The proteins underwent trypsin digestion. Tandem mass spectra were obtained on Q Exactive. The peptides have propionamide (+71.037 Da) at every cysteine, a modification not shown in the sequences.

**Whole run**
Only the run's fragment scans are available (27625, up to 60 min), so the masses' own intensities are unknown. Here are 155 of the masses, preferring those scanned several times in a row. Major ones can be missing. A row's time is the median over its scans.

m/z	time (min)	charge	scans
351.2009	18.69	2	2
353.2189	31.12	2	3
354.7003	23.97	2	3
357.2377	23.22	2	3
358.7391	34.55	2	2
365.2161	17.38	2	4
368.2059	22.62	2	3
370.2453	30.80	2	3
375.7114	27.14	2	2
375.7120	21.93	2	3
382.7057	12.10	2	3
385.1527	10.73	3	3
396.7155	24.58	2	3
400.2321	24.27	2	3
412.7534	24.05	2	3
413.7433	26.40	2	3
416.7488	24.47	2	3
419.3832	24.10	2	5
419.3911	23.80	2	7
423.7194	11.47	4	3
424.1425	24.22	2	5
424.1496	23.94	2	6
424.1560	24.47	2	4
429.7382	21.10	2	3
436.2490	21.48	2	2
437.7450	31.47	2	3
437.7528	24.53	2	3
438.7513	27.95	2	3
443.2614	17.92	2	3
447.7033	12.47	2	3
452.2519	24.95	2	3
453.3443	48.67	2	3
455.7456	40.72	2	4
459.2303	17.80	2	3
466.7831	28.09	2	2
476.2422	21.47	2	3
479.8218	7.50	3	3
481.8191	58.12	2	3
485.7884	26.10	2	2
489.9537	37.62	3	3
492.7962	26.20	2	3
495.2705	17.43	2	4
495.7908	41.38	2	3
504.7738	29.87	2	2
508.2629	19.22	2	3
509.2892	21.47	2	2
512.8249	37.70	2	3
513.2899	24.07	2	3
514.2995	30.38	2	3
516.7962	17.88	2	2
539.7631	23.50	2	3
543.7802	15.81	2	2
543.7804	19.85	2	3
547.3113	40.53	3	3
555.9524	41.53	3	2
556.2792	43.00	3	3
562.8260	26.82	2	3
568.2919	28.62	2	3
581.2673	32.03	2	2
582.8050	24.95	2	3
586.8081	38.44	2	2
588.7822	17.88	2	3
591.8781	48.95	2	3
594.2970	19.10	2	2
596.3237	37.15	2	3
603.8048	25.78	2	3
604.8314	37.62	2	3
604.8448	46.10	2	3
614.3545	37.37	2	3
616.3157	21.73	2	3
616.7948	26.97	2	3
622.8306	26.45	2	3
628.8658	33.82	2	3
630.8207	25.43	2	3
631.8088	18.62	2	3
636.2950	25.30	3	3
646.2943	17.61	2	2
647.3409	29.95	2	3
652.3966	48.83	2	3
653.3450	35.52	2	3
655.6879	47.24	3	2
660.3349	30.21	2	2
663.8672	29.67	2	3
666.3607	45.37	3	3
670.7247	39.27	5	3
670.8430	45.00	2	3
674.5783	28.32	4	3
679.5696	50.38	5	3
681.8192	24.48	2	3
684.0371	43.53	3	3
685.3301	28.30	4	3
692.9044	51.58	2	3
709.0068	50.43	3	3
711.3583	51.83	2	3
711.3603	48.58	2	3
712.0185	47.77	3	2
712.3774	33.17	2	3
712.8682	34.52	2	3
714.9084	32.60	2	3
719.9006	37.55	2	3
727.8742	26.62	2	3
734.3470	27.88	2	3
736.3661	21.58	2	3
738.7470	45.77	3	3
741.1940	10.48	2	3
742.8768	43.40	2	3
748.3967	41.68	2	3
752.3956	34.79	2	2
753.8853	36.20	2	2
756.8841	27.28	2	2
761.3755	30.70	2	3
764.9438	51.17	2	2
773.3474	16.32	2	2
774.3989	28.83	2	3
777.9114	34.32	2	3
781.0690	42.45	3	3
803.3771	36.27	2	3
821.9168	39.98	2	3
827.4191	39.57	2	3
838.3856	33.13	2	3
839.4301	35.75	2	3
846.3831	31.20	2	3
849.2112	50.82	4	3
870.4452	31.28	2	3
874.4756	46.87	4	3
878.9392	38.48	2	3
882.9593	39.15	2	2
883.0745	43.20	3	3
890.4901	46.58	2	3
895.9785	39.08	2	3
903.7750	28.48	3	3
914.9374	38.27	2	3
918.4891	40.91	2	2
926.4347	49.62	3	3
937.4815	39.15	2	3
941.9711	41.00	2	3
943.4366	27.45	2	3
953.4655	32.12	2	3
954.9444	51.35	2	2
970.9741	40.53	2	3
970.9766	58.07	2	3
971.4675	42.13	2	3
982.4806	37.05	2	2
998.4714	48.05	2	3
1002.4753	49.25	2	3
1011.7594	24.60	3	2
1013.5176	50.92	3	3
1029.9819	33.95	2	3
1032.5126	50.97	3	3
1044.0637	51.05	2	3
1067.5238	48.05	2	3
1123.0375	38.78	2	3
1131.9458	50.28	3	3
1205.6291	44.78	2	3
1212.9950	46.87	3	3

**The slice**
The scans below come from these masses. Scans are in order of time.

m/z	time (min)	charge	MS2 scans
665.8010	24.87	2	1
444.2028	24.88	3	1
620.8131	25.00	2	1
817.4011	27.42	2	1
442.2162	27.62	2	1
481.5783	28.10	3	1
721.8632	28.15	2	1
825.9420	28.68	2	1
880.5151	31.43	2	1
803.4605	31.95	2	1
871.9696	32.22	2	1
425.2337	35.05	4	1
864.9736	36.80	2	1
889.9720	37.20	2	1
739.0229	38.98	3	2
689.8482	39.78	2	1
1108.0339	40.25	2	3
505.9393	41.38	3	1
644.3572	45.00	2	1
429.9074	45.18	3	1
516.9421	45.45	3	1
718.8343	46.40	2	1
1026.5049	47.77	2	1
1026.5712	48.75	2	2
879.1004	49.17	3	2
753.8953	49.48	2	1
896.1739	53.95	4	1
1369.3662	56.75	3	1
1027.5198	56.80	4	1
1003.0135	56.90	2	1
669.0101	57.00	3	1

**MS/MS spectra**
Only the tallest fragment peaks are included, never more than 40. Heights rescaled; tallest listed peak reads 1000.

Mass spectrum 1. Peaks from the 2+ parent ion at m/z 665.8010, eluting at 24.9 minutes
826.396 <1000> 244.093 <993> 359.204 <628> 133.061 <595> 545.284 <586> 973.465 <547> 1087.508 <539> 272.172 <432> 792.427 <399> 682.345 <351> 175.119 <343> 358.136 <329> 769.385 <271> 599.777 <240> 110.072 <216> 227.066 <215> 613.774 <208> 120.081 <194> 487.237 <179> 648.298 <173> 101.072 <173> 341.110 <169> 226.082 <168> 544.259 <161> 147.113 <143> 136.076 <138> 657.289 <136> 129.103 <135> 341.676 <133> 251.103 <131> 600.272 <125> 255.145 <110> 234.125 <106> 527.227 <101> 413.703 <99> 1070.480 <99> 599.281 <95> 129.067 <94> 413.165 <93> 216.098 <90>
Assignment: DQNFGSHWSPR
Assignment confidence: secure, 99%
Ion assignments:
175.119,y1 +R
272.172,y2 +P
359.204,y3 +S
545.284,y4 +W
682.345,y5 +H
341.676,y5^2
826.396,y7 +GS
413.703,y7^2
973.465,y8 +F
487.237,y8^2
1087.508,y9 +N
544.259,y9^2
244.093,b2 +DQ
358.136,b3 +N
255.145,y2-17
1070.480,y9-17
599.281,y10-18^2
599.777,y10-17^2
226.082,b2-18
227.066,b2-17
341.110,b3-17
216.098,a2
657.289,precursor-17^2
101.072,imm Q
110.072,imm H
120.081,imm F

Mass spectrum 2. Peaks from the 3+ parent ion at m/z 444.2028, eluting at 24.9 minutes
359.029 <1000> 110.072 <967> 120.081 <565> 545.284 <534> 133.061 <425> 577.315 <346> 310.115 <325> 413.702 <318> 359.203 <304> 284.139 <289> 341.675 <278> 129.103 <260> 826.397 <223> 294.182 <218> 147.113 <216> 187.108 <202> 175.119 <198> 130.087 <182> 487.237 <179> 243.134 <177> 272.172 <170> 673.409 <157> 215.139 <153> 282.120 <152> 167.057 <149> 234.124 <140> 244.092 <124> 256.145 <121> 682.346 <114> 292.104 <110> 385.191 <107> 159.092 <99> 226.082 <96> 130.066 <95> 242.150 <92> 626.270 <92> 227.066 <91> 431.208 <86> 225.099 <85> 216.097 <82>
The same neutral mass as scan 1, in a different charge state and at about the same time. The peaks in common include scan 1's y2, y3, y4, y5, y5^2, y7, y7^2 and y8^2.
Assignment: DQNFGSHWSPR
Assignment confidence: secure, 99%
Ion assignments:
175.119,y1 +R
272.172,y2 +P
359.203,y3 +S
545.284,y4 +W
682.346,y5 +H
341.675,y5^2
385.191,y6^2 +S
826.397,y7 +G
413.702,y7^2
487.237,y8^2 +F
244.092,b2 +DQ
226.082,b2-18
227.066,b2-17
216.097,a2
225.099,internal SH
282.120,internal GSH
110.072,imm H
120.081,imm F
159.092,imm W

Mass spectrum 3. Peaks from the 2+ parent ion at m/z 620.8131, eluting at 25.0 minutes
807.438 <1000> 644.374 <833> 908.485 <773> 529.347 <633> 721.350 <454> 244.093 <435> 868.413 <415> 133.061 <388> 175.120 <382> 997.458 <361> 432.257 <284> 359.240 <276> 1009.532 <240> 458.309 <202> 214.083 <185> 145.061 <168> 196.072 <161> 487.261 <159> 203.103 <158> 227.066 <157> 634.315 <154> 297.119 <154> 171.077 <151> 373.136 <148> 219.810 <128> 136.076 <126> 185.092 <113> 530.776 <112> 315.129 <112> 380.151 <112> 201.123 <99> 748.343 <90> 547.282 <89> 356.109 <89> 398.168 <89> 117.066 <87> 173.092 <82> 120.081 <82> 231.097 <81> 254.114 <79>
Assignment: GSSTTYDAVAIR
Assignment confidence: secure, 99%
Ion assignments:
175.120,y1 +R
359.240,y3 +AI
458.309,y4 +V
529.347,y5 +A
644.374,y6 +D
807.438,y7 +Y
908.485,y8 +T
1009.532,y9 +T
145.061,b2 +GS
214.083,b3-18
315.129,b4-18
117.066,a2
185.092,internal TT-18
203.103,internal TT
136.076,imm Y
Probably mixed in: DQEFSSDLGSR, charge 2, m/z 620.77; its peaks: b2 244.093, b3 373.136, y4 432.257, y5 547.282, y6 634.315, y7 721.350, y8 868.413, y9 997.458

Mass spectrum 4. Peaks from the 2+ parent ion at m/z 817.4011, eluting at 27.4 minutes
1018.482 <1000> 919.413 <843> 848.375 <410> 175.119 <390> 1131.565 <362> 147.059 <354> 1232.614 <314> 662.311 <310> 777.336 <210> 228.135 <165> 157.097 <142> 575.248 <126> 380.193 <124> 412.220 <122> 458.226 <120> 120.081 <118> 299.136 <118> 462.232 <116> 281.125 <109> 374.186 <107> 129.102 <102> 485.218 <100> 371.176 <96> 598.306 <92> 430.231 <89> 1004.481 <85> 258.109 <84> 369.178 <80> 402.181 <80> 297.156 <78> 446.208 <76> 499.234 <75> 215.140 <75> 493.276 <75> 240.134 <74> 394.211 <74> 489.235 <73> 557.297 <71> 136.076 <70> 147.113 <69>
Assignment: VGACTIVAADAETADR
Assignment confidence: secure, 99%
Ion assignments:
175.119,y1 +R
462.232,y4 +TAD
662.311,y6 +AE
777.336,y7 +D
848.375,y8 +A
919.413,y9 +A
1018.482,y10 +V
1131.565,y11 +I
1232.614,y12 +T
157.097,b2 +VG
228.135,b3 +A
402.181,b4 +C
485.218,b5-18
598.306,b6-18
129.102,a2
374.186,a4
215.140,internal TI
258.109,internal AAD

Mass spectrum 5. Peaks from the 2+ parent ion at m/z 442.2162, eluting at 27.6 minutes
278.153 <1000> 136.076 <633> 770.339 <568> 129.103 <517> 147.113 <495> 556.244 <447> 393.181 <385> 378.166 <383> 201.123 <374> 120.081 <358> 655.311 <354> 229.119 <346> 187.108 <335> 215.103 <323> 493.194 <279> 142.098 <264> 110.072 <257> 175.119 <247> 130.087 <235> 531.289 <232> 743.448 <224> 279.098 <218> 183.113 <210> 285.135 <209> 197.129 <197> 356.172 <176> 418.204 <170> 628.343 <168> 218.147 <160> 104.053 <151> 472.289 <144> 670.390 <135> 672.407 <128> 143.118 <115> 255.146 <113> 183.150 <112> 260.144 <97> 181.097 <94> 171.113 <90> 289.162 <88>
Assignment: IDVYDMK
Assignment confidence: secure, 99%
Ion assignments:
147.113,y1 +K
278.153,y2 +M
393.181,y3 +D
556.244,y4 +Y
655.311,y5 +V
770.339,y6 +D
229.119,b2 +ID
129.103,y1-18
130.087,y1-17
260.144,y2-18
201.123,a2
187.108,internal DV-28
215.103,internal DV
279.098,internal YD
378.166,internal DVY
493.194,internal DVYD
104.053,imm M
136.076,imm Y

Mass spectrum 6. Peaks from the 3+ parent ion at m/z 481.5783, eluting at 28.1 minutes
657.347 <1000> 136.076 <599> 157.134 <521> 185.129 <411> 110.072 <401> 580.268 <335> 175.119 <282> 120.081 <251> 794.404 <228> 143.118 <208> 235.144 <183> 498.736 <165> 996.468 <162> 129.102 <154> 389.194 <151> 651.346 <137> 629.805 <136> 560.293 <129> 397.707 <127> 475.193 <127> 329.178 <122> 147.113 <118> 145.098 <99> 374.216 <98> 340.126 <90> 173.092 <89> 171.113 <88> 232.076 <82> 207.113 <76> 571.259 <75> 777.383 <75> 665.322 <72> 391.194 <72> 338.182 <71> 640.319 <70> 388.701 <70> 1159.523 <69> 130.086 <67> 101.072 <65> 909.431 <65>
Assignment: LAVYSDHPWAQR
Assignment confidence: secure, 99%
Ion assignments:
175.119,y1 +R
374.216,y3 +AQ
560.293,y4 +W
657.347,y5 +P
329.178,y5^2
794.404,y6 +H
397.707,y6^2
909.431,y7 +D
996.468,y8 +S
498.736,y8^2
1159.523,y9 +Y
580.268,y9^2
629.805,y10^2 +V
665.322,y11^2 +A
185.129,b2 +LA
640.319,y5-17
777.383,y6-17
389.194,y6-17^2
571.259,y9-18^2
157.134,a2
143.118,internal AV-28
171.113,internal AV
340.126,internal SDH
101.072,imm Q
110.072,imm H
136.076,imm Y

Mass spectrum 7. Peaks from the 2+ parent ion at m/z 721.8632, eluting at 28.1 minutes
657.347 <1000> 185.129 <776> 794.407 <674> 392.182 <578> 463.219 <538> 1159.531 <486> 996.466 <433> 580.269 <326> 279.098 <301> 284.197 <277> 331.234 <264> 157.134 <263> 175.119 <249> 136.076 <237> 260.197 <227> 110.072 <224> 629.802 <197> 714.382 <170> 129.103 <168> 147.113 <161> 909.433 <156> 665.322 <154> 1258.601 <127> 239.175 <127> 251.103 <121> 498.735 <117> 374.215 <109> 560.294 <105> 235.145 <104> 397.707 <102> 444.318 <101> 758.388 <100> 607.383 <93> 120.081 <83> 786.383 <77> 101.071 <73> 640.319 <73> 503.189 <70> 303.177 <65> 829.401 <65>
The same neutral mass as scan 6, in a different charge state and at about the same time. Recurring here: scan 6's y6^2, y7, y8, y8^2, y9, y9^2, y10^2 and y11^2.
Assignment: LAVYSDHPWAQR
Assignment confidence: secure, 99%
Ion assignments:
175.119,y1 +R
303.177,y2 +Q
374.215,y3 +A
560.294,y4 +W
657.347,y5 +P
794.407,y6 +H
397.707,y6^2
909.433,y7 +D
996.466,y8 +S
498.735,y8^2
1159.531,y9 +Y
580.269,y9^2
1258.601,y10 +V
629.802,y10^2
665.322,y11^2 +A
185.129,b2 +LA
284.197,b3 +V
786.383,b7
640.319,y5-17
157.134,a2
758.388,a7
251.103,internal YS
503.189,internal YSDH
101.071,imm Q
110.072,imm H
136.076,imm Y

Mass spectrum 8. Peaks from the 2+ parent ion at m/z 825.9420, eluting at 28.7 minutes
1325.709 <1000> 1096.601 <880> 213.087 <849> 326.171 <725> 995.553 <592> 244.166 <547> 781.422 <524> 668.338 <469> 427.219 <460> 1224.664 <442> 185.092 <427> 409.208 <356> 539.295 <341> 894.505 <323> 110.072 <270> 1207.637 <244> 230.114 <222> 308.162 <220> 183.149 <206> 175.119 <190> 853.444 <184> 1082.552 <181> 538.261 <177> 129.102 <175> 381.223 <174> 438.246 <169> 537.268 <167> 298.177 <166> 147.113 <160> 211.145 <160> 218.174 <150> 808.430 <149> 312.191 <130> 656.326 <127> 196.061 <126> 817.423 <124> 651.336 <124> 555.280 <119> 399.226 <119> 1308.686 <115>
Assignment: DPITQTTLIETGHPK
Assignment confidence: secure, 99%
Ion assignments:
147.113,y1 +K
244.166,y2 +P
381.223,y3 +H
438.246,y4 +G
539.295,y5 +T
668.338,y6 +E
781.422,y7 +I
894.505,y8 +L
995.553,y9 +T
1096.601,y10 +T
1224.664,y11 +Q
1325.709,y12 +T
213.087,b2 +DP
326.171,b3 +I
427.219,b4 +T
555.280,b5 +Q
656.326,b6 +T
129.102,y1-18
1207.637,y11-17
1308.686,y12-17
308.162,b3-18
409.208,b4-18
537.268,b5-18
185.092,a2
298.177,a3
399.226,a4
817.423,precursor-17^2
183.149,internal PI-28
211.145,internal PI
230.114,internal TQ
312.191,internal PIT
110.072,imm H

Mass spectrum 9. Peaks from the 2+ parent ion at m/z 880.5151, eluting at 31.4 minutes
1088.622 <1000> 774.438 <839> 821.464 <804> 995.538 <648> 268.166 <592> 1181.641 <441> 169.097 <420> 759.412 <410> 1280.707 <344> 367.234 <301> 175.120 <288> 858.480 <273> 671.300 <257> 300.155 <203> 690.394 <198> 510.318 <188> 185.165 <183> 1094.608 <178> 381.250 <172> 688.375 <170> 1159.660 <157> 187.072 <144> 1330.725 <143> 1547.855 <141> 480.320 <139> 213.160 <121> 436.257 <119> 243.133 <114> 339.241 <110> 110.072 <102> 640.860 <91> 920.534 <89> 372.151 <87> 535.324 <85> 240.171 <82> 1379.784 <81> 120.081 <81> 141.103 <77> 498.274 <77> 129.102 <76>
Assignment: VLPAVVSVHVAGTQVQR
Assignment confidence: secure, 99%
Ion assignments:
175.120,y1 +R
688.375,y6
759.412,y7 +A
858.480,y8 +V
995.538,y9 +H
498.274,y9^2
1094.608,y10 +V
1181.641,y11 +S
1280.707,y12 +V
640.860,y12^2
1379.784,y13 +V
690.394,y13^2
1547.855,y15 +PA
774.438,y15^2
213.160,b2 +VL
381.250,b4 +PA
480.320,b5 +V
185.165,a2
141.103,internal PA-28
169.097,internal PA
268.166,internal PAV
367.234,internal PAVV
110.072,imm H
Probably mixed in: DALEGNAPAVPVDVVHR, charge 2, m/z 879.96; its peaks: b2 187.072, b3 300.155, y4 510.318, b7 671.300, y7 821.464, y8 920.534, y10 1088.622, y11 1159.660, y13 1330.725

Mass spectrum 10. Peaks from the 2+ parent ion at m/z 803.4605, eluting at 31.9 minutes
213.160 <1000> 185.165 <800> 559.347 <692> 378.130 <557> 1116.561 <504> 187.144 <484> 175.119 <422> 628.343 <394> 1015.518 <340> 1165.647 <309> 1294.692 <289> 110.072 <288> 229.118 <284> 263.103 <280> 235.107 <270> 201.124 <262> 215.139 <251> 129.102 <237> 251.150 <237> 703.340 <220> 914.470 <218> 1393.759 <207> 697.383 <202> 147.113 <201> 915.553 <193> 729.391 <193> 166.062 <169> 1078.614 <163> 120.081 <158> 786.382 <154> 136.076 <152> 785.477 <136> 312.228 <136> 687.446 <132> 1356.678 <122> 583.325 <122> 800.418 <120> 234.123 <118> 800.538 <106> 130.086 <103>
Assignment: not identified
Several fragments fit a peptide of similar m/z: DFDITTNATPEQVR, charge 2, m/z 803.89; its peaks: y1 175.119, b2 263.103, b3 378.130, y5 628.343, y6 729.391, y8 914.470, y9 1015.518, y10 1116.561

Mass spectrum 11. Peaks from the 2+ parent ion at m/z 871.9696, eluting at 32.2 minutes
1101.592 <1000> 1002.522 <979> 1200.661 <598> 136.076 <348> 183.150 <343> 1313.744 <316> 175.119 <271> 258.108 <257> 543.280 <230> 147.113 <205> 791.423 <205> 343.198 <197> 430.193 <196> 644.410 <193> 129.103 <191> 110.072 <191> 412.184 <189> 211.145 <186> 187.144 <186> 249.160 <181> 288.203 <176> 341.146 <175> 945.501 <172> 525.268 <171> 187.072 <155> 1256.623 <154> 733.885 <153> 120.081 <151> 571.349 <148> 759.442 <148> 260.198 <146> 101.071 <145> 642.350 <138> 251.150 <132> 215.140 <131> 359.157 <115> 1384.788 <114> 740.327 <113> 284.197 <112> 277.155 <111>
Assignment: GEATALVVGADDKVELR
Assignment confidence: secure, 99%
Ion assignments:
175.119,y1 +R
288.203,y2 +L
644.410,y5 +KVE
759.442,y6 +D
945.501,y8 +AD
1002.522,y9 +G
1101.592,y10 +V
1200.661,y11 +V
1313.744,y12 +L
1384.788,y13 +A
187.072,b2 +GE
258.108,b3 +A
359.157,b4 +T
430.193,b5 +A
543.280,b6 +L
642.350,b7 +V
341.146,b4-18
412.184,b5-18
525.268,b6-18
284.197,internal ALV
343.198,internal DKV

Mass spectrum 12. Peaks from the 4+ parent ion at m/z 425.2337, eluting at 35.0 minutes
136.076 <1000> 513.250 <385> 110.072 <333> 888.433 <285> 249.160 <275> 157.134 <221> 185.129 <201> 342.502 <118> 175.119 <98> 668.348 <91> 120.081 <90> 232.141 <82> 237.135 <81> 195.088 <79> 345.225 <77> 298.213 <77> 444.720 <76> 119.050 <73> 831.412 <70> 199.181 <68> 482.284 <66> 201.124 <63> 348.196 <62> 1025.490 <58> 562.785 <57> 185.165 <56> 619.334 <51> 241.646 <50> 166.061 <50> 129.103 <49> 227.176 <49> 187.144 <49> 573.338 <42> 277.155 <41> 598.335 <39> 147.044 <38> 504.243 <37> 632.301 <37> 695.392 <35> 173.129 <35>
Assignment: YLALLVHGYGEHLGR
Assignment confidence: secure, 99%
Ion assignments:
175.119,y1 +R
232.141,y2 +G
345.225,y3 +L
482.284,y4 +H
241.646,y4^2
668.348,y6 +GE
831.412,y7 +Y
888.433,y8 +G
444.720,y8^2
1025.490,y9 +H
513.250,y9^2
342.502,y9^3
562.785,y10^2 +V
277.155,b2 +YL
348.196,b3 +A
504.243,y9-18^2
249.160,a2
157.134,internal LA-28
185.129,internal LA
195.088,internal HG
199.181,internal LL-28
227.176,internal LL
237.135,internal VH
298.213,internal LAL
110.072,imm H
136.076,imm Y

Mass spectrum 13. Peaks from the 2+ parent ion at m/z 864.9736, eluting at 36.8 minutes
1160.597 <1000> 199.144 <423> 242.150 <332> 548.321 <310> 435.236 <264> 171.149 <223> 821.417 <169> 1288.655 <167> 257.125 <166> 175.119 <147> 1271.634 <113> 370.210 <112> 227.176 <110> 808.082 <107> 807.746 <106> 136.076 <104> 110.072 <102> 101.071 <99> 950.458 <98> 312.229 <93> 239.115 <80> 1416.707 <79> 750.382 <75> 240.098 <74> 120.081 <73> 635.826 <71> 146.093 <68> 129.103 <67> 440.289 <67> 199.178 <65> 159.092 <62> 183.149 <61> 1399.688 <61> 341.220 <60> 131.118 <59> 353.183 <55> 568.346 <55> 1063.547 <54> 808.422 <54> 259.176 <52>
Assignment: VVIQQPLEASDIPYR picked at isotope +1
Assignment confidence: secure, 99%
Ion assignments:
175.119,y1 +R
435.236,y3 +PY
548.321,y4 +I
750.382,y6 +SD
821.417,y7 +A
950.458,y8 +E
1063.547,y9 +L
1160.597,y10 +P
1288.655,y11 +Q
1416.707,y12 +Q
199.144,b2 +VV
312.229,b3 +I
440.289,b4 +Q
568.346,b5 +Q
1271.634,y11-17
635.826,y11-18^2
1399.688,y12-17
171.149,a2
242.150,internal IQ
257.125,internal QQ
341.220,internal VIQ
370.210,internal IQQ
101.071,imm Q
136.076,imm Y

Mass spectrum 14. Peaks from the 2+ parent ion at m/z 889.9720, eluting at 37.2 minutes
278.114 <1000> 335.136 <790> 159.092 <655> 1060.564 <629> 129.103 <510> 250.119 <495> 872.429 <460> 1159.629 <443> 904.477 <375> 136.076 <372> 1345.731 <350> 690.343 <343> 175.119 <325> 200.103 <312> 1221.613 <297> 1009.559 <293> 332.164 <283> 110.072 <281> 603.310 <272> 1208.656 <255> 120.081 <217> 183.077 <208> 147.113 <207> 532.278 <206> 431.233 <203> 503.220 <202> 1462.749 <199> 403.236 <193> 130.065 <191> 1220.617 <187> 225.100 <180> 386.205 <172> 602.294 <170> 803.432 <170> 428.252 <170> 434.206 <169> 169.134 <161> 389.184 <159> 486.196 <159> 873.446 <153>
Assignment: NYGVSVVGVTISAEQQK
Assignment confidence: secure, 99%
Ion assignments:
147.113,y1 +K
403.236,y3 +QQ
532.278,y4 +E
603.310,y5 +A
690.343,y6 +S
803.432,y7 +I
904.477,y8 +T
1060.564,y10 +GV
1159.629,y11 +V
1345.731,y13 +SV
278.114,b2 +NY
335.136,b3 +G
434.206,b4 +V
129.103,y1-18
386.205,y3-17
503.220,b5-18
602.294,b6-18
250.119,a2
136.076,imm Y

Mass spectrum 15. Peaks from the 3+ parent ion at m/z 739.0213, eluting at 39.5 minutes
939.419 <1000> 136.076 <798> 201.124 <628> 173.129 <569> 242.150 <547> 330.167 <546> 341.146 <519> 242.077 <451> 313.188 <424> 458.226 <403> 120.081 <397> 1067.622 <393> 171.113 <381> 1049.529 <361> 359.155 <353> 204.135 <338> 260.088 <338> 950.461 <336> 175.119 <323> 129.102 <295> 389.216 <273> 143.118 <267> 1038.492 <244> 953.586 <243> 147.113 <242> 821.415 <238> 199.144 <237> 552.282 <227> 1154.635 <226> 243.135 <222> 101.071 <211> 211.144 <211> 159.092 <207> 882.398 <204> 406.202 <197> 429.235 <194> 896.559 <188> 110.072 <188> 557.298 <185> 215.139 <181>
Assignment: DGSVVVLGYTDAVGSDQYNQK
Assignment confidence: secure, 99%
Ion assignments:
147.113,y1 +K
389.216,y3 +NQ
552.282,y4 +Y
882.398,y7 +SDQ
939.419,y8 +G
1038.492,y9 +V
260.088,b3 +DGS
359.155,b4 +V
458.226,b5 +V
557.298,b6 +V
129.102,y1-18
242.077,b3-18
341.146,b4-18
101.071,imm Q
136.076,imm Y
Probably mixed in: AVAAVNGPIAQAVLGK, charge 2, m/z 739.94; its peaks: b2 171.113, y2 204.135, b3 242.150, b4 313.188, y9 896.559, y10 953.586, y11 1067.622

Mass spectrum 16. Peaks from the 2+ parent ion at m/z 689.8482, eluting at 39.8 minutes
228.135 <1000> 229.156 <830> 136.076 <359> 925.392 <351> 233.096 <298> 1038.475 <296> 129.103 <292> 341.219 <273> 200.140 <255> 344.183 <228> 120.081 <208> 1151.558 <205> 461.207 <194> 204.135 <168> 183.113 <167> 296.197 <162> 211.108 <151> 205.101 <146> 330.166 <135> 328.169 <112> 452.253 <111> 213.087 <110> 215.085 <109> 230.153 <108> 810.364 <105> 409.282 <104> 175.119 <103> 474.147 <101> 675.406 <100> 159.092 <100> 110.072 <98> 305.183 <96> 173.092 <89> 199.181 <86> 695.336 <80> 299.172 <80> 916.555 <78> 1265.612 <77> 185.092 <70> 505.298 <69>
Assignment: INLLDDNDFTKA
Assignment confidence: secure, 99%
Ion assignments:
695.336,y6
810.364,y7 +D
925.392,y8 +D
1038.475,y9 +L
1151.558,y10 +L
1265.612,y11 +N
228.135,b2 +IN
341.219,b3 +L
211.108,b2-17
200.140,a2
120.081,imm F

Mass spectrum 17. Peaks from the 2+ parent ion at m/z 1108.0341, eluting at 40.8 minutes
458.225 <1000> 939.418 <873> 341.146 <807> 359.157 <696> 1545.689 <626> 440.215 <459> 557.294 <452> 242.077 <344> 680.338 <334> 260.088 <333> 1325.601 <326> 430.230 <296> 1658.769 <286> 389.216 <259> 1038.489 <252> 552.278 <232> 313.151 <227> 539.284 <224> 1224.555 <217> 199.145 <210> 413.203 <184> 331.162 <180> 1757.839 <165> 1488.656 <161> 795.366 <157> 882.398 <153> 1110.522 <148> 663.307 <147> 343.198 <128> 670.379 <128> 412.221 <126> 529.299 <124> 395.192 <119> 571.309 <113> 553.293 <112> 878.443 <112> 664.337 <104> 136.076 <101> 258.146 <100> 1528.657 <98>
The same neutral mass as scan 15, at another charge. Shared peaks include scan 15's b4, b5, b6, y3, y4, y7, y8 and y9.
Assignment: DGSVVVLGYTDAVGSDQYNQK
Assignment confidence: secure, 99%
Ion assignments:
389.216,y3 +NQK
552.278,y4 +Y
680.338,y5 +Q
795.366,y6 +D
882.398,y7 +S
939.418,y8 +G
1038.489,y9 +V
1224.555,y11 +DA
1325.601,y12 +T
663.307,y12^2
1488.656,y13 +Y
1545.689,y14 +G
1658.769,y15 +L
1757.839,y16 +V
260.088,b3 +DGS
359.157,b4 +V
458.225,b5 +V
557.294,b6 +V
670.379,b7 +L
258.146,y2-17
1528.657,y14-17
242.077,b3-18
341.146,b4-18
440.215,b5-18
539.284,b6-18
331.162,a4
430.230,a5
529.299,a6
199.145,internal VV
343.198,internal GSVV
136.076,imm Y

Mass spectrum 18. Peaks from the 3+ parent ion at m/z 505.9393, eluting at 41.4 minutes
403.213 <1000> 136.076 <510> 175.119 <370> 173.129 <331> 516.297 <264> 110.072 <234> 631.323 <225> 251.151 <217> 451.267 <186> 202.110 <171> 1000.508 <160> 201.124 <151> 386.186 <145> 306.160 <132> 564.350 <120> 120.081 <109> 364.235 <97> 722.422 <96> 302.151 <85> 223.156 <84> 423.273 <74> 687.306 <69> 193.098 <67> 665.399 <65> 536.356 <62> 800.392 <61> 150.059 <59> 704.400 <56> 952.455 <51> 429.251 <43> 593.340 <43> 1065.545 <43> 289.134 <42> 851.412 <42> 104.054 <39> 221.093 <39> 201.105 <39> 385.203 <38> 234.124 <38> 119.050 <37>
Assignment: SLLHLTGYDLPMR
Assignment confidence: secure, 99%
Ion assignments:
175.119,y1 +R
306.160,y2 +M
403.213,y3 +P
202.110,y3^2
516.297,y4 +L
631.323,y5 +D
851.412,y7 +GY
952.455,y8 +T
1065.545,y9 +L
201.124,b2 +SL
451.267,b4 +LH
564.350,b5 +L
665.399,b6 +T
722.422,b7 +G
1000.508,b9 +YD
289.134,y2-17
385.203,y3-18
386.186,y3-17
173.129,a2
423.273,a4
536.356,a5
193.098,internal GY-28
221.093,internal GY
223.156,internal LH-28
251.151,internal LH
364.235,internal LLH
104.054,imm M
110.072,imm H
136.076,imm Y

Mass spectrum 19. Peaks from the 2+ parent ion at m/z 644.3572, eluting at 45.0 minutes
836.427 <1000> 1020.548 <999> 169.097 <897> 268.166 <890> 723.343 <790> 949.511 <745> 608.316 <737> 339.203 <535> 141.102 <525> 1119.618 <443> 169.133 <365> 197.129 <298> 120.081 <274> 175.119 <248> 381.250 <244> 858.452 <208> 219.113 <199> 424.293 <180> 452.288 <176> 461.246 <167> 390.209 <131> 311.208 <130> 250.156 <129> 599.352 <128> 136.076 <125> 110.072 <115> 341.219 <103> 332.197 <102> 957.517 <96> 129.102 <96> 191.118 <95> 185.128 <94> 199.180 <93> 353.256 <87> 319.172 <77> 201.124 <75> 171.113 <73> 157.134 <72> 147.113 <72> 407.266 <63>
Assignment: APVALLDFAASGR
Assignment confidence: secure, 99%
Ion assignments:
175.119,y1 +R
319.172,y3 +SG
390.209,y4 +A
461.246,y5 +A
608.316,y6 +F
723.343,y7 +D
836.427,y8 +L
949.511,y9 +L
1020.548,y10 +A
1119.618,y11 +V
169.097,b2 +AP
268.166,b3 +V
339.203,b4 +A
452.288,b5 +L
250.156,b3-18
141.102,a2
311.208,a4
424.293,a5
157.134,internal AL-28
169.133,internal PV-28
171.113,internal VA
185.128,internal AL
191.118,internal FA-28
197.129,internal PV
219.113,internal FA
381.250,internal PVAL
120.081,imm F

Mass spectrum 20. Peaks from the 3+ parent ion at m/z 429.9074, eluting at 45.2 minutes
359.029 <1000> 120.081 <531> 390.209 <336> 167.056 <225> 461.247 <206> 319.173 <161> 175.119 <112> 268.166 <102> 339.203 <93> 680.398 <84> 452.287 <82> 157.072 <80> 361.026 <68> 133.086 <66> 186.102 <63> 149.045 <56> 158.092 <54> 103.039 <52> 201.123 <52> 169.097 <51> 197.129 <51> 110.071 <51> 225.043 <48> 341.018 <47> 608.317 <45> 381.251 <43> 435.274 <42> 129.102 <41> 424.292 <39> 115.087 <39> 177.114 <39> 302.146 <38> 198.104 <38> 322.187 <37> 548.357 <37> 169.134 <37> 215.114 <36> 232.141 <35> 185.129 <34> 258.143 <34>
The same neutral mass as scan 19, at another charge and at about the same time. Recurring here: scan 19's b3, b4, b5, y1, y3, y4, y5 and y6.
Assignment: APVALLDFAASGR
Assignment confidence: secure, 99%
Ion assignments:
175.119,y1 +R
232.141,y2 +G
319.173,y3 +S
390.209,y4 +A
461.247,y5 +A
608.317,y6 +F
169.097,b2 +AP
268.166,b3 +V
339.203,b4 +A
452.287,b5 +L
680.398,b7 +LD
158.092,y1-17
215.114,y2-17
302.146,y3-17
424.292,a5
169.134,internal PV-28
185.129,internal AL
197.129,internal PV
381.251,internal PVAL
120.081,imm F

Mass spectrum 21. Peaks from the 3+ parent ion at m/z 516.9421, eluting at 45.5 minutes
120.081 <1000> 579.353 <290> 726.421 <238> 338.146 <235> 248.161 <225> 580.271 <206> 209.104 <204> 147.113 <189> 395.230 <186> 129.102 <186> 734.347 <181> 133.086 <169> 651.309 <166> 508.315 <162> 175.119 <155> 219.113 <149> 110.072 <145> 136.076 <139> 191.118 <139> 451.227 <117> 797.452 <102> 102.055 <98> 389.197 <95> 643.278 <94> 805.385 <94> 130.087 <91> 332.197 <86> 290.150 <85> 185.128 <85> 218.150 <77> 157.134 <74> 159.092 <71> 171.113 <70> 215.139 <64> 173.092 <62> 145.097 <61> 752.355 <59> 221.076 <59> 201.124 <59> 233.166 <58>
Assignment: AHELEATAFALFTK
Assignment confidence: secure, 99%
Ion assignments:
147.113,y1 +K
248.161,y2 +T
395.230,y3 +F
508.315,y4 +L
579.353,y5 +A
726.421,y6 +F
797.452,y7 +A
209.104,b2 +AH
338.146,b3 +E
451.227,b4 +L
580.271,b5 +E
651.309,b6 +A
752.355,b7 +T
129.102,y1-18
130.087,y1-17
734.347,b7-18
805.385,b8-18
145.097,internal AT-28
157.134,internal AL-28
173.092,internal AT
185.128,internal AL
191.118,internal AF-28
219.113,internal AF
290.150,internal AFA
332.197,internal FAL
102.055,imm E
110.072,imm H
120.081,imm F

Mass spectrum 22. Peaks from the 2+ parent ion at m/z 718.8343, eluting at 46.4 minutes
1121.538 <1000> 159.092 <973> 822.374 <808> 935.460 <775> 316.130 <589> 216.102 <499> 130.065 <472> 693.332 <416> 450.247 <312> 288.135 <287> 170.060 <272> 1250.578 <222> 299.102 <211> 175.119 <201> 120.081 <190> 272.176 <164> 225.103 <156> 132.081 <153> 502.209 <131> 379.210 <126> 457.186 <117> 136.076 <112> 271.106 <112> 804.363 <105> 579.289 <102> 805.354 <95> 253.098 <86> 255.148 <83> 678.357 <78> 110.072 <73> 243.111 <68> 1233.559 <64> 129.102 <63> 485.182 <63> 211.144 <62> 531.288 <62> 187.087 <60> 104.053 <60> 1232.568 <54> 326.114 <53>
Assignment: WEWLENEAGFR
Assignment confidence: secure, 99%
Ion assignments:
175.119,y1 +R
379.210,y3 +GF
450.247,y4 +A
579.289,y5 +E
693.332,y6 +N
822.374,y7 +E
935.460,y8 +L
1121.538,y9 +W
1250.578,y10 +E
316.130,b2 +WE
502.209,b3 +W
804.363,y7-18
805.354,y7-17
1232.568,y10-18
1233.559,y10-17
288.135,a2
120.081,imm F
159.092,imm W

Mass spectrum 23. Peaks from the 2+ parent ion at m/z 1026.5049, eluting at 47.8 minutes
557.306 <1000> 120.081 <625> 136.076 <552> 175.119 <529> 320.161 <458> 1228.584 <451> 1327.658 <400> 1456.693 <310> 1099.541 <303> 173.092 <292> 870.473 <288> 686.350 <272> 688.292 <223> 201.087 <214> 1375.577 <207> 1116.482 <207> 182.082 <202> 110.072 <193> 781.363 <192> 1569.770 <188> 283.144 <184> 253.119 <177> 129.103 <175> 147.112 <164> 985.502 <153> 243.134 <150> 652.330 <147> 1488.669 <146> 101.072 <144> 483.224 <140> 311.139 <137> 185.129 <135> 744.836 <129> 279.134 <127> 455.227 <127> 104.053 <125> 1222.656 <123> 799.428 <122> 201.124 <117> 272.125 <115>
Assignment: TAFYLEVENDALEPAVDR
Assignment confidence: secure, 99%
Ion assignments:
175.119,y1 +R
557.306,y5
686.350,y6 +E
799.428,y7 +L
870.473,y8 +A
985.502,y9 +D
1099.541,y10 +N
1228.584,y11 +E
1327.658,y12 +V
1456.693,y13 +E
1569.770,y14 +L
173.092,b2 +TA
320.161,b3 +F
483.224,b4 +Y
455.227,a4
185.129,internal AL
243.134,internal LE
283.144,internal FY-28
311.139,internal FY
120.081,imm F
136.076,imm Y

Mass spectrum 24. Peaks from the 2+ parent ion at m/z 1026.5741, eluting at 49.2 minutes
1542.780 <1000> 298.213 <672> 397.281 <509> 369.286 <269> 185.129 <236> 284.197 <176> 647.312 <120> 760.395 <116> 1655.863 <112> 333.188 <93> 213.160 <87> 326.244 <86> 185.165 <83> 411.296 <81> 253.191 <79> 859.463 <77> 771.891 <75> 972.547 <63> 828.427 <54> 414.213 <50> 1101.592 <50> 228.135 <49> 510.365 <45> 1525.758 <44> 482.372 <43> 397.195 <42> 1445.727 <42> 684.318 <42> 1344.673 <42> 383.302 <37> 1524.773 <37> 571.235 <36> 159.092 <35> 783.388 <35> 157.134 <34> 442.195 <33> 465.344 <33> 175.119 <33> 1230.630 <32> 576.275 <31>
Assignment: LALVIPTNEELVIAQDASR
Assignment confidence: secure, 99%
Ion assignments:
175.119,y1 +R
333.188,y3 +AS
576.275,y5 +QD
647.312,y6 +A
760.395,y7 +I
859.463,y8 +V
972.547,y9 +L
1101.592,y10 +E
1230.630,y11 +E
1344.673,y12 +N
1445.727,y13 +T
1542.780,y14 +P
771.891,y14^2
1655.863,y15 +I
828.427,y15^2
185.129,b2 +LA
298.213,b3 +L
397.281,b4 +V
510.365,b5 +I
1524.773,y14-18
1525.758,y14-17
157.134,a2
369.286,a4
482.372,a5
185.165,internal LV-28
213.160,internal LV
284.197,internal ALV
326.244,internal LVI
442.195,internal PTNE
571.235,internal PTNEE
684.318,internal PTNEEL

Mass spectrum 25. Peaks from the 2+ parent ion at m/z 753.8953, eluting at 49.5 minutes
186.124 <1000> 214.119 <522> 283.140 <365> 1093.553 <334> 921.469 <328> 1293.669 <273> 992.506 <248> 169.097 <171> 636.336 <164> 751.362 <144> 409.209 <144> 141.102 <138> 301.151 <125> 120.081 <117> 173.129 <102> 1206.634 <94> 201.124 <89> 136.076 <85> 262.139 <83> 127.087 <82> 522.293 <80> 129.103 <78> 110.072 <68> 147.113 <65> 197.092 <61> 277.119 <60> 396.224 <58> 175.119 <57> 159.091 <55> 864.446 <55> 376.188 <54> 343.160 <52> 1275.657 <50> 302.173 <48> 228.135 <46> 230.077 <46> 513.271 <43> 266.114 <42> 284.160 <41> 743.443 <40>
Assignment: NVSLTAGIDNLFDK
Assignment confidence: secure, 99%
Ion assignments:
147.113,y1 +K
262.139,y2 +D
409.209,y3 +F
522.293,y4 +L
636.336,y5 +N
751.362,y6 +D
864.446,y7 +I
921.469,y8 +G
992.506,y9 +A
1093.553,y10 +T
1206.634,y11 +L
1293.669,y12 +S
214.119,b2 +NV
301.151,b3 +S
129.103,y1-18
1275.657,y12-18
197.092,b2-17
283.140,b3-18
396.224,b4-18
186.124,a2
173.129,internal SL-28
201.124,internal SL
228.135,internal NL
230.077,internal DN
284.160,internal SLT-18
302.173,internal SLT
343.160,internal IDN
376.188,internal LFD
120.081,imm F

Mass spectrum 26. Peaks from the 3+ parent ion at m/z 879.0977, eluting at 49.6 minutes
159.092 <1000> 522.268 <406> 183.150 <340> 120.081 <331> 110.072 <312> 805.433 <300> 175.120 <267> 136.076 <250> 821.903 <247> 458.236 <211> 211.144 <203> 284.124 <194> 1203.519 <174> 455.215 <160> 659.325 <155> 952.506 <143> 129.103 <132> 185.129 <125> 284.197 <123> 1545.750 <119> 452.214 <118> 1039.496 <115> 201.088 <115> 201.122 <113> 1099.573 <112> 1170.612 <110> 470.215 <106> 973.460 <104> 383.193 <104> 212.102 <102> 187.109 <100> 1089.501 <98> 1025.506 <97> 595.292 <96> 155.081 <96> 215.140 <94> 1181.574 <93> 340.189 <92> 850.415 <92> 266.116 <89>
Assignment: EATVSVSFNGPPDYAFFPLHGPER picked at isotope +1
Assignment confidence: probable, 85%
Close rivals: EATVSVSFN[Deamidated]GPPDYAFFPLHGPER [outside chance, 5%]
Ion assignments under the best match:
175.120,y1 +R
458.236,y4 +GPE
595.292,y5 +H
805.433,y7 +PL
952.506,y8 +F
1099.573,y9 +F
1170.612,y10 +A
1545.750,y13 +PDY
821.903,y14^2 +P
850.415,y15^2 +G
201.088,b2 +EA
284.124,b3-18
383.193,b4-18
155.081,internal GP
183.150,internal PL-28
187.109,internal VS
201.122,internal TV
211.144,internal PL
110.072,imm H
120.081,imm F
136.076,imm Y

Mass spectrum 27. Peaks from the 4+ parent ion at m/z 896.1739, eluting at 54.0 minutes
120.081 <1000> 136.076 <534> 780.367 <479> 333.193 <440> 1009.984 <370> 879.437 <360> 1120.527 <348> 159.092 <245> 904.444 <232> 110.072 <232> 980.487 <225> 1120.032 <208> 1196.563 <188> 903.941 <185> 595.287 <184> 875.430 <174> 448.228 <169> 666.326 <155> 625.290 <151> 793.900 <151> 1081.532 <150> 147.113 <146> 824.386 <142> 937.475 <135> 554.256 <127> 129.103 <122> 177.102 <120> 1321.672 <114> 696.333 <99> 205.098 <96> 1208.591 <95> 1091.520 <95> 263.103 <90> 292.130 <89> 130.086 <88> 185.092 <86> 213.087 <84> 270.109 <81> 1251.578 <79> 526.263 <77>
Assignment: VMWHAAQIAEAIHQYGPDYGFDTTVNAFDWK
Assignment confidence: secure, 99%
Ion assignments:
147.113,y1 +K
333.193,y2 +W
595.287,y4 +FD
666.326,y5 +A
780.367,y6 +N
879.437,y7 +V
980.487,y8 +T
1081.532,y9 +T
1196.563,y10 +D
554.256,b4
625.290,b5 +A
696.333,b6 +A
824.386,b7 +Q
937.475,b8 +I
1208.591,b11 +AEA
1321.672,b12 +I
793.900,b14^2 +HQ
875.430,b15^2 +Y
903.941,b16^2 +G
1009.984,b18^2 +PD
1091.520,b19^2 +Y
1120.032,b20^2 +G
129.103,y1-18
130.086,y1-17
1120.527,b10-17
526.263,a4
177.102,internal GF-28
185.092,internal PD-28
205.098,internal GF
213.087,internal PD
263.103,internal FD
270.109,internal GPD
292.130,internal QY
110.072,imm H
120.081,imm F
136.076,imm Y
159.092,imm W
904.444,b16^2 13C

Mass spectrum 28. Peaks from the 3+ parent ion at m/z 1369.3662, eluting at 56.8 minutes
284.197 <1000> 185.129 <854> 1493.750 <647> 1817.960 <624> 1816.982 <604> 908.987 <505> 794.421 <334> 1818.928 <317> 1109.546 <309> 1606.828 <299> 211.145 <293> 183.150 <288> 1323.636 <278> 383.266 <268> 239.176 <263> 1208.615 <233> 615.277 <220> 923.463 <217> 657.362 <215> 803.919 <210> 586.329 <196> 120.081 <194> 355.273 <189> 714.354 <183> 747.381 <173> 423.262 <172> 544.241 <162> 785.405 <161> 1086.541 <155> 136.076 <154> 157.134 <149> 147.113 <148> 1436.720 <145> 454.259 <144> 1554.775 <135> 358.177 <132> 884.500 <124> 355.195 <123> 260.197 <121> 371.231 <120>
Assignment: LAVVSTANQDSPLM[Oxidation]GEAVAGASGFPIIGLDVWEHAYYLK
Assignment confidence: secure, 99%
Ion assignments:
147.113,y1 +K
260.197,y2 +L
423.262,y3 +Y
586.329,y4 +Y
657.362,y5 +A
794.421,y6 +H
923.463,y7 +E
1109.546,y8 +W
1208.615,y9 +V
1323.636,y10 +D
1436.720,y11 +L
1493.750,y12 +G
747.381,y12^2
1606.828,y13 +I
803.919,y13^2
1816.982,y15 +PI
908.987,y15^2
185.129,b2 +LA
284.197,b3 +V
383.266,b4 +V
1086.541,b11
157.134,a2
355.273,a4
183.150,internal PL-28
211.145,internal PL
544.241,internal PLM[Oxidation]GE
120.081,imm F
136.076,imm Y

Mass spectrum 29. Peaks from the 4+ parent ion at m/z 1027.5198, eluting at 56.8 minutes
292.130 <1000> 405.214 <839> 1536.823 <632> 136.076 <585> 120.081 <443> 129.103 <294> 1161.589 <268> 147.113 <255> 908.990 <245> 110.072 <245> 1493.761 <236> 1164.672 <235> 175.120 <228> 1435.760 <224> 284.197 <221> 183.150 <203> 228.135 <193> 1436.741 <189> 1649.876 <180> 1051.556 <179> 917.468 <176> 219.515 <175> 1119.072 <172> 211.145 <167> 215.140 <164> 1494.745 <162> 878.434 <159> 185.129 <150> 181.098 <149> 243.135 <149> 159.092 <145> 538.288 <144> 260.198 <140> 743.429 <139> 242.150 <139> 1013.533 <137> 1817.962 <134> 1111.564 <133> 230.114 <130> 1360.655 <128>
Assignment: LAVVSTANQDSPLM[Oxidation]GEAVAGASGFPIIGLDVWEHAYYLK picked at isotope +1
Assignment confidence: outside chance, 25%
Close rivals: LAVVSTAN[Deamidated]QDSPLM[Oxidation]GEAVAGASGFPIIGLDVWEHAYYLK [outside chance, 25%]; LAVVSTANQ[Deamidated]DSPLM[Oxidation]GEAVAGASGFPIIGLDVWEHAYYLK [outside chance, 5%]
Ion assignments under the best match:
147.113,y1 +K
260.198,y2 +L
1436.741,y11
1493.761,y12 +G
908.990,y15^2 +PII
185.129,b2 +LA
284.197,b3 +V
129.103,y1-18
228.135,internal VAG
242.150,internal AVA
292.130,internal SGF
110.072,imm H
120.081,imm F
136.076,imm Y
159.092,imm W

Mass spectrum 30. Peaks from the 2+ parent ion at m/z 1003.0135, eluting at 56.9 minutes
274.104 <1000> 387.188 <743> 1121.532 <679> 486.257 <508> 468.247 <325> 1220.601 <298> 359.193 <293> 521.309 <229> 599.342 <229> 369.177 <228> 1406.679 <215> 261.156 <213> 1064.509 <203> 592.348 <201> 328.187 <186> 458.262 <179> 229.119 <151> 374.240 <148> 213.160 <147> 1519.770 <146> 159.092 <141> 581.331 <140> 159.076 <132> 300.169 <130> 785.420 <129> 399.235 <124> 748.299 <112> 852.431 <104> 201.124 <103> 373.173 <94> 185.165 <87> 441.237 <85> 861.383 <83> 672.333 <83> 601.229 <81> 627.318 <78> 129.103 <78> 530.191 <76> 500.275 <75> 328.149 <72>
Assignment: SADLVLWVGPDMEAFLNK
Assignment confidence: secure, 99%
Ion assignments:
261.156,y2 +NK
374.240,y3 +L
521.309,y4 +F
592.348,y5 +A
852.431,y7 +ME
1064.509,y9 +PD
1121.532,y10 +G
1220.601,y11 +V
1406.679,y12 +W
1519.770,y13 +L
159.076,b2 +SA
274.104,b3 +D
387.188,b4 +L
486.257,b5 +V
599.342,b6 +L
785.420,b7 +W
129.103,y1-18
369.177,b4-18
468.247,b5-18
581.331,b6-18
359.193,a4
458.262,a5
185.165,internal LV-28
201.124,internal DL-28
213.160,internal LV
229.119,internal DL
300.169,internal LW
328.187,internal DLV
159.092,imm W

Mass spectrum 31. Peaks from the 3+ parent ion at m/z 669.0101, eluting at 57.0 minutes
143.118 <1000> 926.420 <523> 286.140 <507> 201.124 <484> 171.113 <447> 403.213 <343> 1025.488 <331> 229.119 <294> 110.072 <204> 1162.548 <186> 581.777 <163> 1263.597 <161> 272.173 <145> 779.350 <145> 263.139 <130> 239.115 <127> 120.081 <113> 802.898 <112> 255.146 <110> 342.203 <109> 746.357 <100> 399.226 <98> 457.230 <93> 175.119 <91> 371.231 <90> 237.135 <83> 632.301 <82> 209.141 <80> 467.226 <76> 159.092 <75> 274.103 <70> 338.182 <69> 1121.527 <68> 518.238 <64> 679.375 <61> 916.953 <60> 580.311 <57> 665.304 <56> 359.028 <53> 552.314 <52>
Assignment: SADLVLWVGPDMEAFLNK
Assignment confidence: uncertain, 60%
Ion assignments:
1121.527,y10
274.103,b3 +SAD
120.081,imm F
159.092,imm W

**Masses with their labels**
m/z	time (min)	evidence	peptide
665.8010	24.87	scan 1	DQNFGSHWSPR
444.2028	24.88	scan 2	DQNFGSHWSPR
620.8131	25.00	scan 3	GSSTTYDAVAIR
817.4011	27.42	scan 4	VGACTIVAADAETADR
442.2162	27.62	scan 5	IDVYDMK
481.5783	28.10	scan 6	LAVYSDHPWAQR
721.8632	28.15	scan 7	LAVYSDHPWAQR
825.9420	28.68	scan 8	DPITQTTLIETGHPK
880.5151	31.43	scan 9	VLPAVVSVHVAGTQVQR
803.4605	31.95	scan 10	unlabelled
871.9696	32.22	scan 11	GEATALVVGADDKVELR
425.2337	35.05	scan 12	YLALLVHGYGEHLGR
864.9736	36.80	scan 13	VVIQQPLEASDIPYR picked at isotope +1
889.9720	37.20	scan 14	NYGVSVVGVTISAEQQK
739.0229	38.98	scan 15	DGSVVVLGYTDAVGSDQYNQK
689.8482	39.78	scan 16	INLLDDNDFTKA
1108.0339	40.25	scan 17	DGSVVVLGYTDAVGSDQYNQK
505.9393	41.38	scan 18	SLLHLTGYDLPMR
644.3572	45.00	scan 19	APVALLDFAASGR
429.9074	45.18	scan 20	APVALLDFAASGR
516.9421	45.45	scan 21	AHELEATAFALFTK
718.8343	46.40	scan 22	WEWLENEAGFR
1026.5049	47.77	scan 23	TAFYLEVENDALEPAVDR
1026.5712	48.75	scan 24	LALVIPTNEELVIAQDASR
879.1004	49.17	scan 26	EATVSVSFNGPPDYAFFPLHGPER picked at isotope +1
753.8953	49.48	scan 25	NVSLTAGIDNLFDK
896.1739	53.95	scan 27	VMWHAAQIAEAIHQYGPDYGFDTTVNAFDWK
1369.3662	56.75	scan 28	LAVVSTANQDSPLM[Oxidation]GEAVAGASGFPIIGLDVWEHAYYLK
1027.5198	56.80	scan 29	LAVVSTANQDSPLM[Oxidation]GEAVAGASGFPIIGLDVWEHAYYLK picked at isotope +1 (only a guess)
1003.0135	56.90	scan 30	SADLVLWVGPDMEAFLNK
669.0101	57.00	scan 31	SADLVLWVGPDMEAFLNK (uncertain)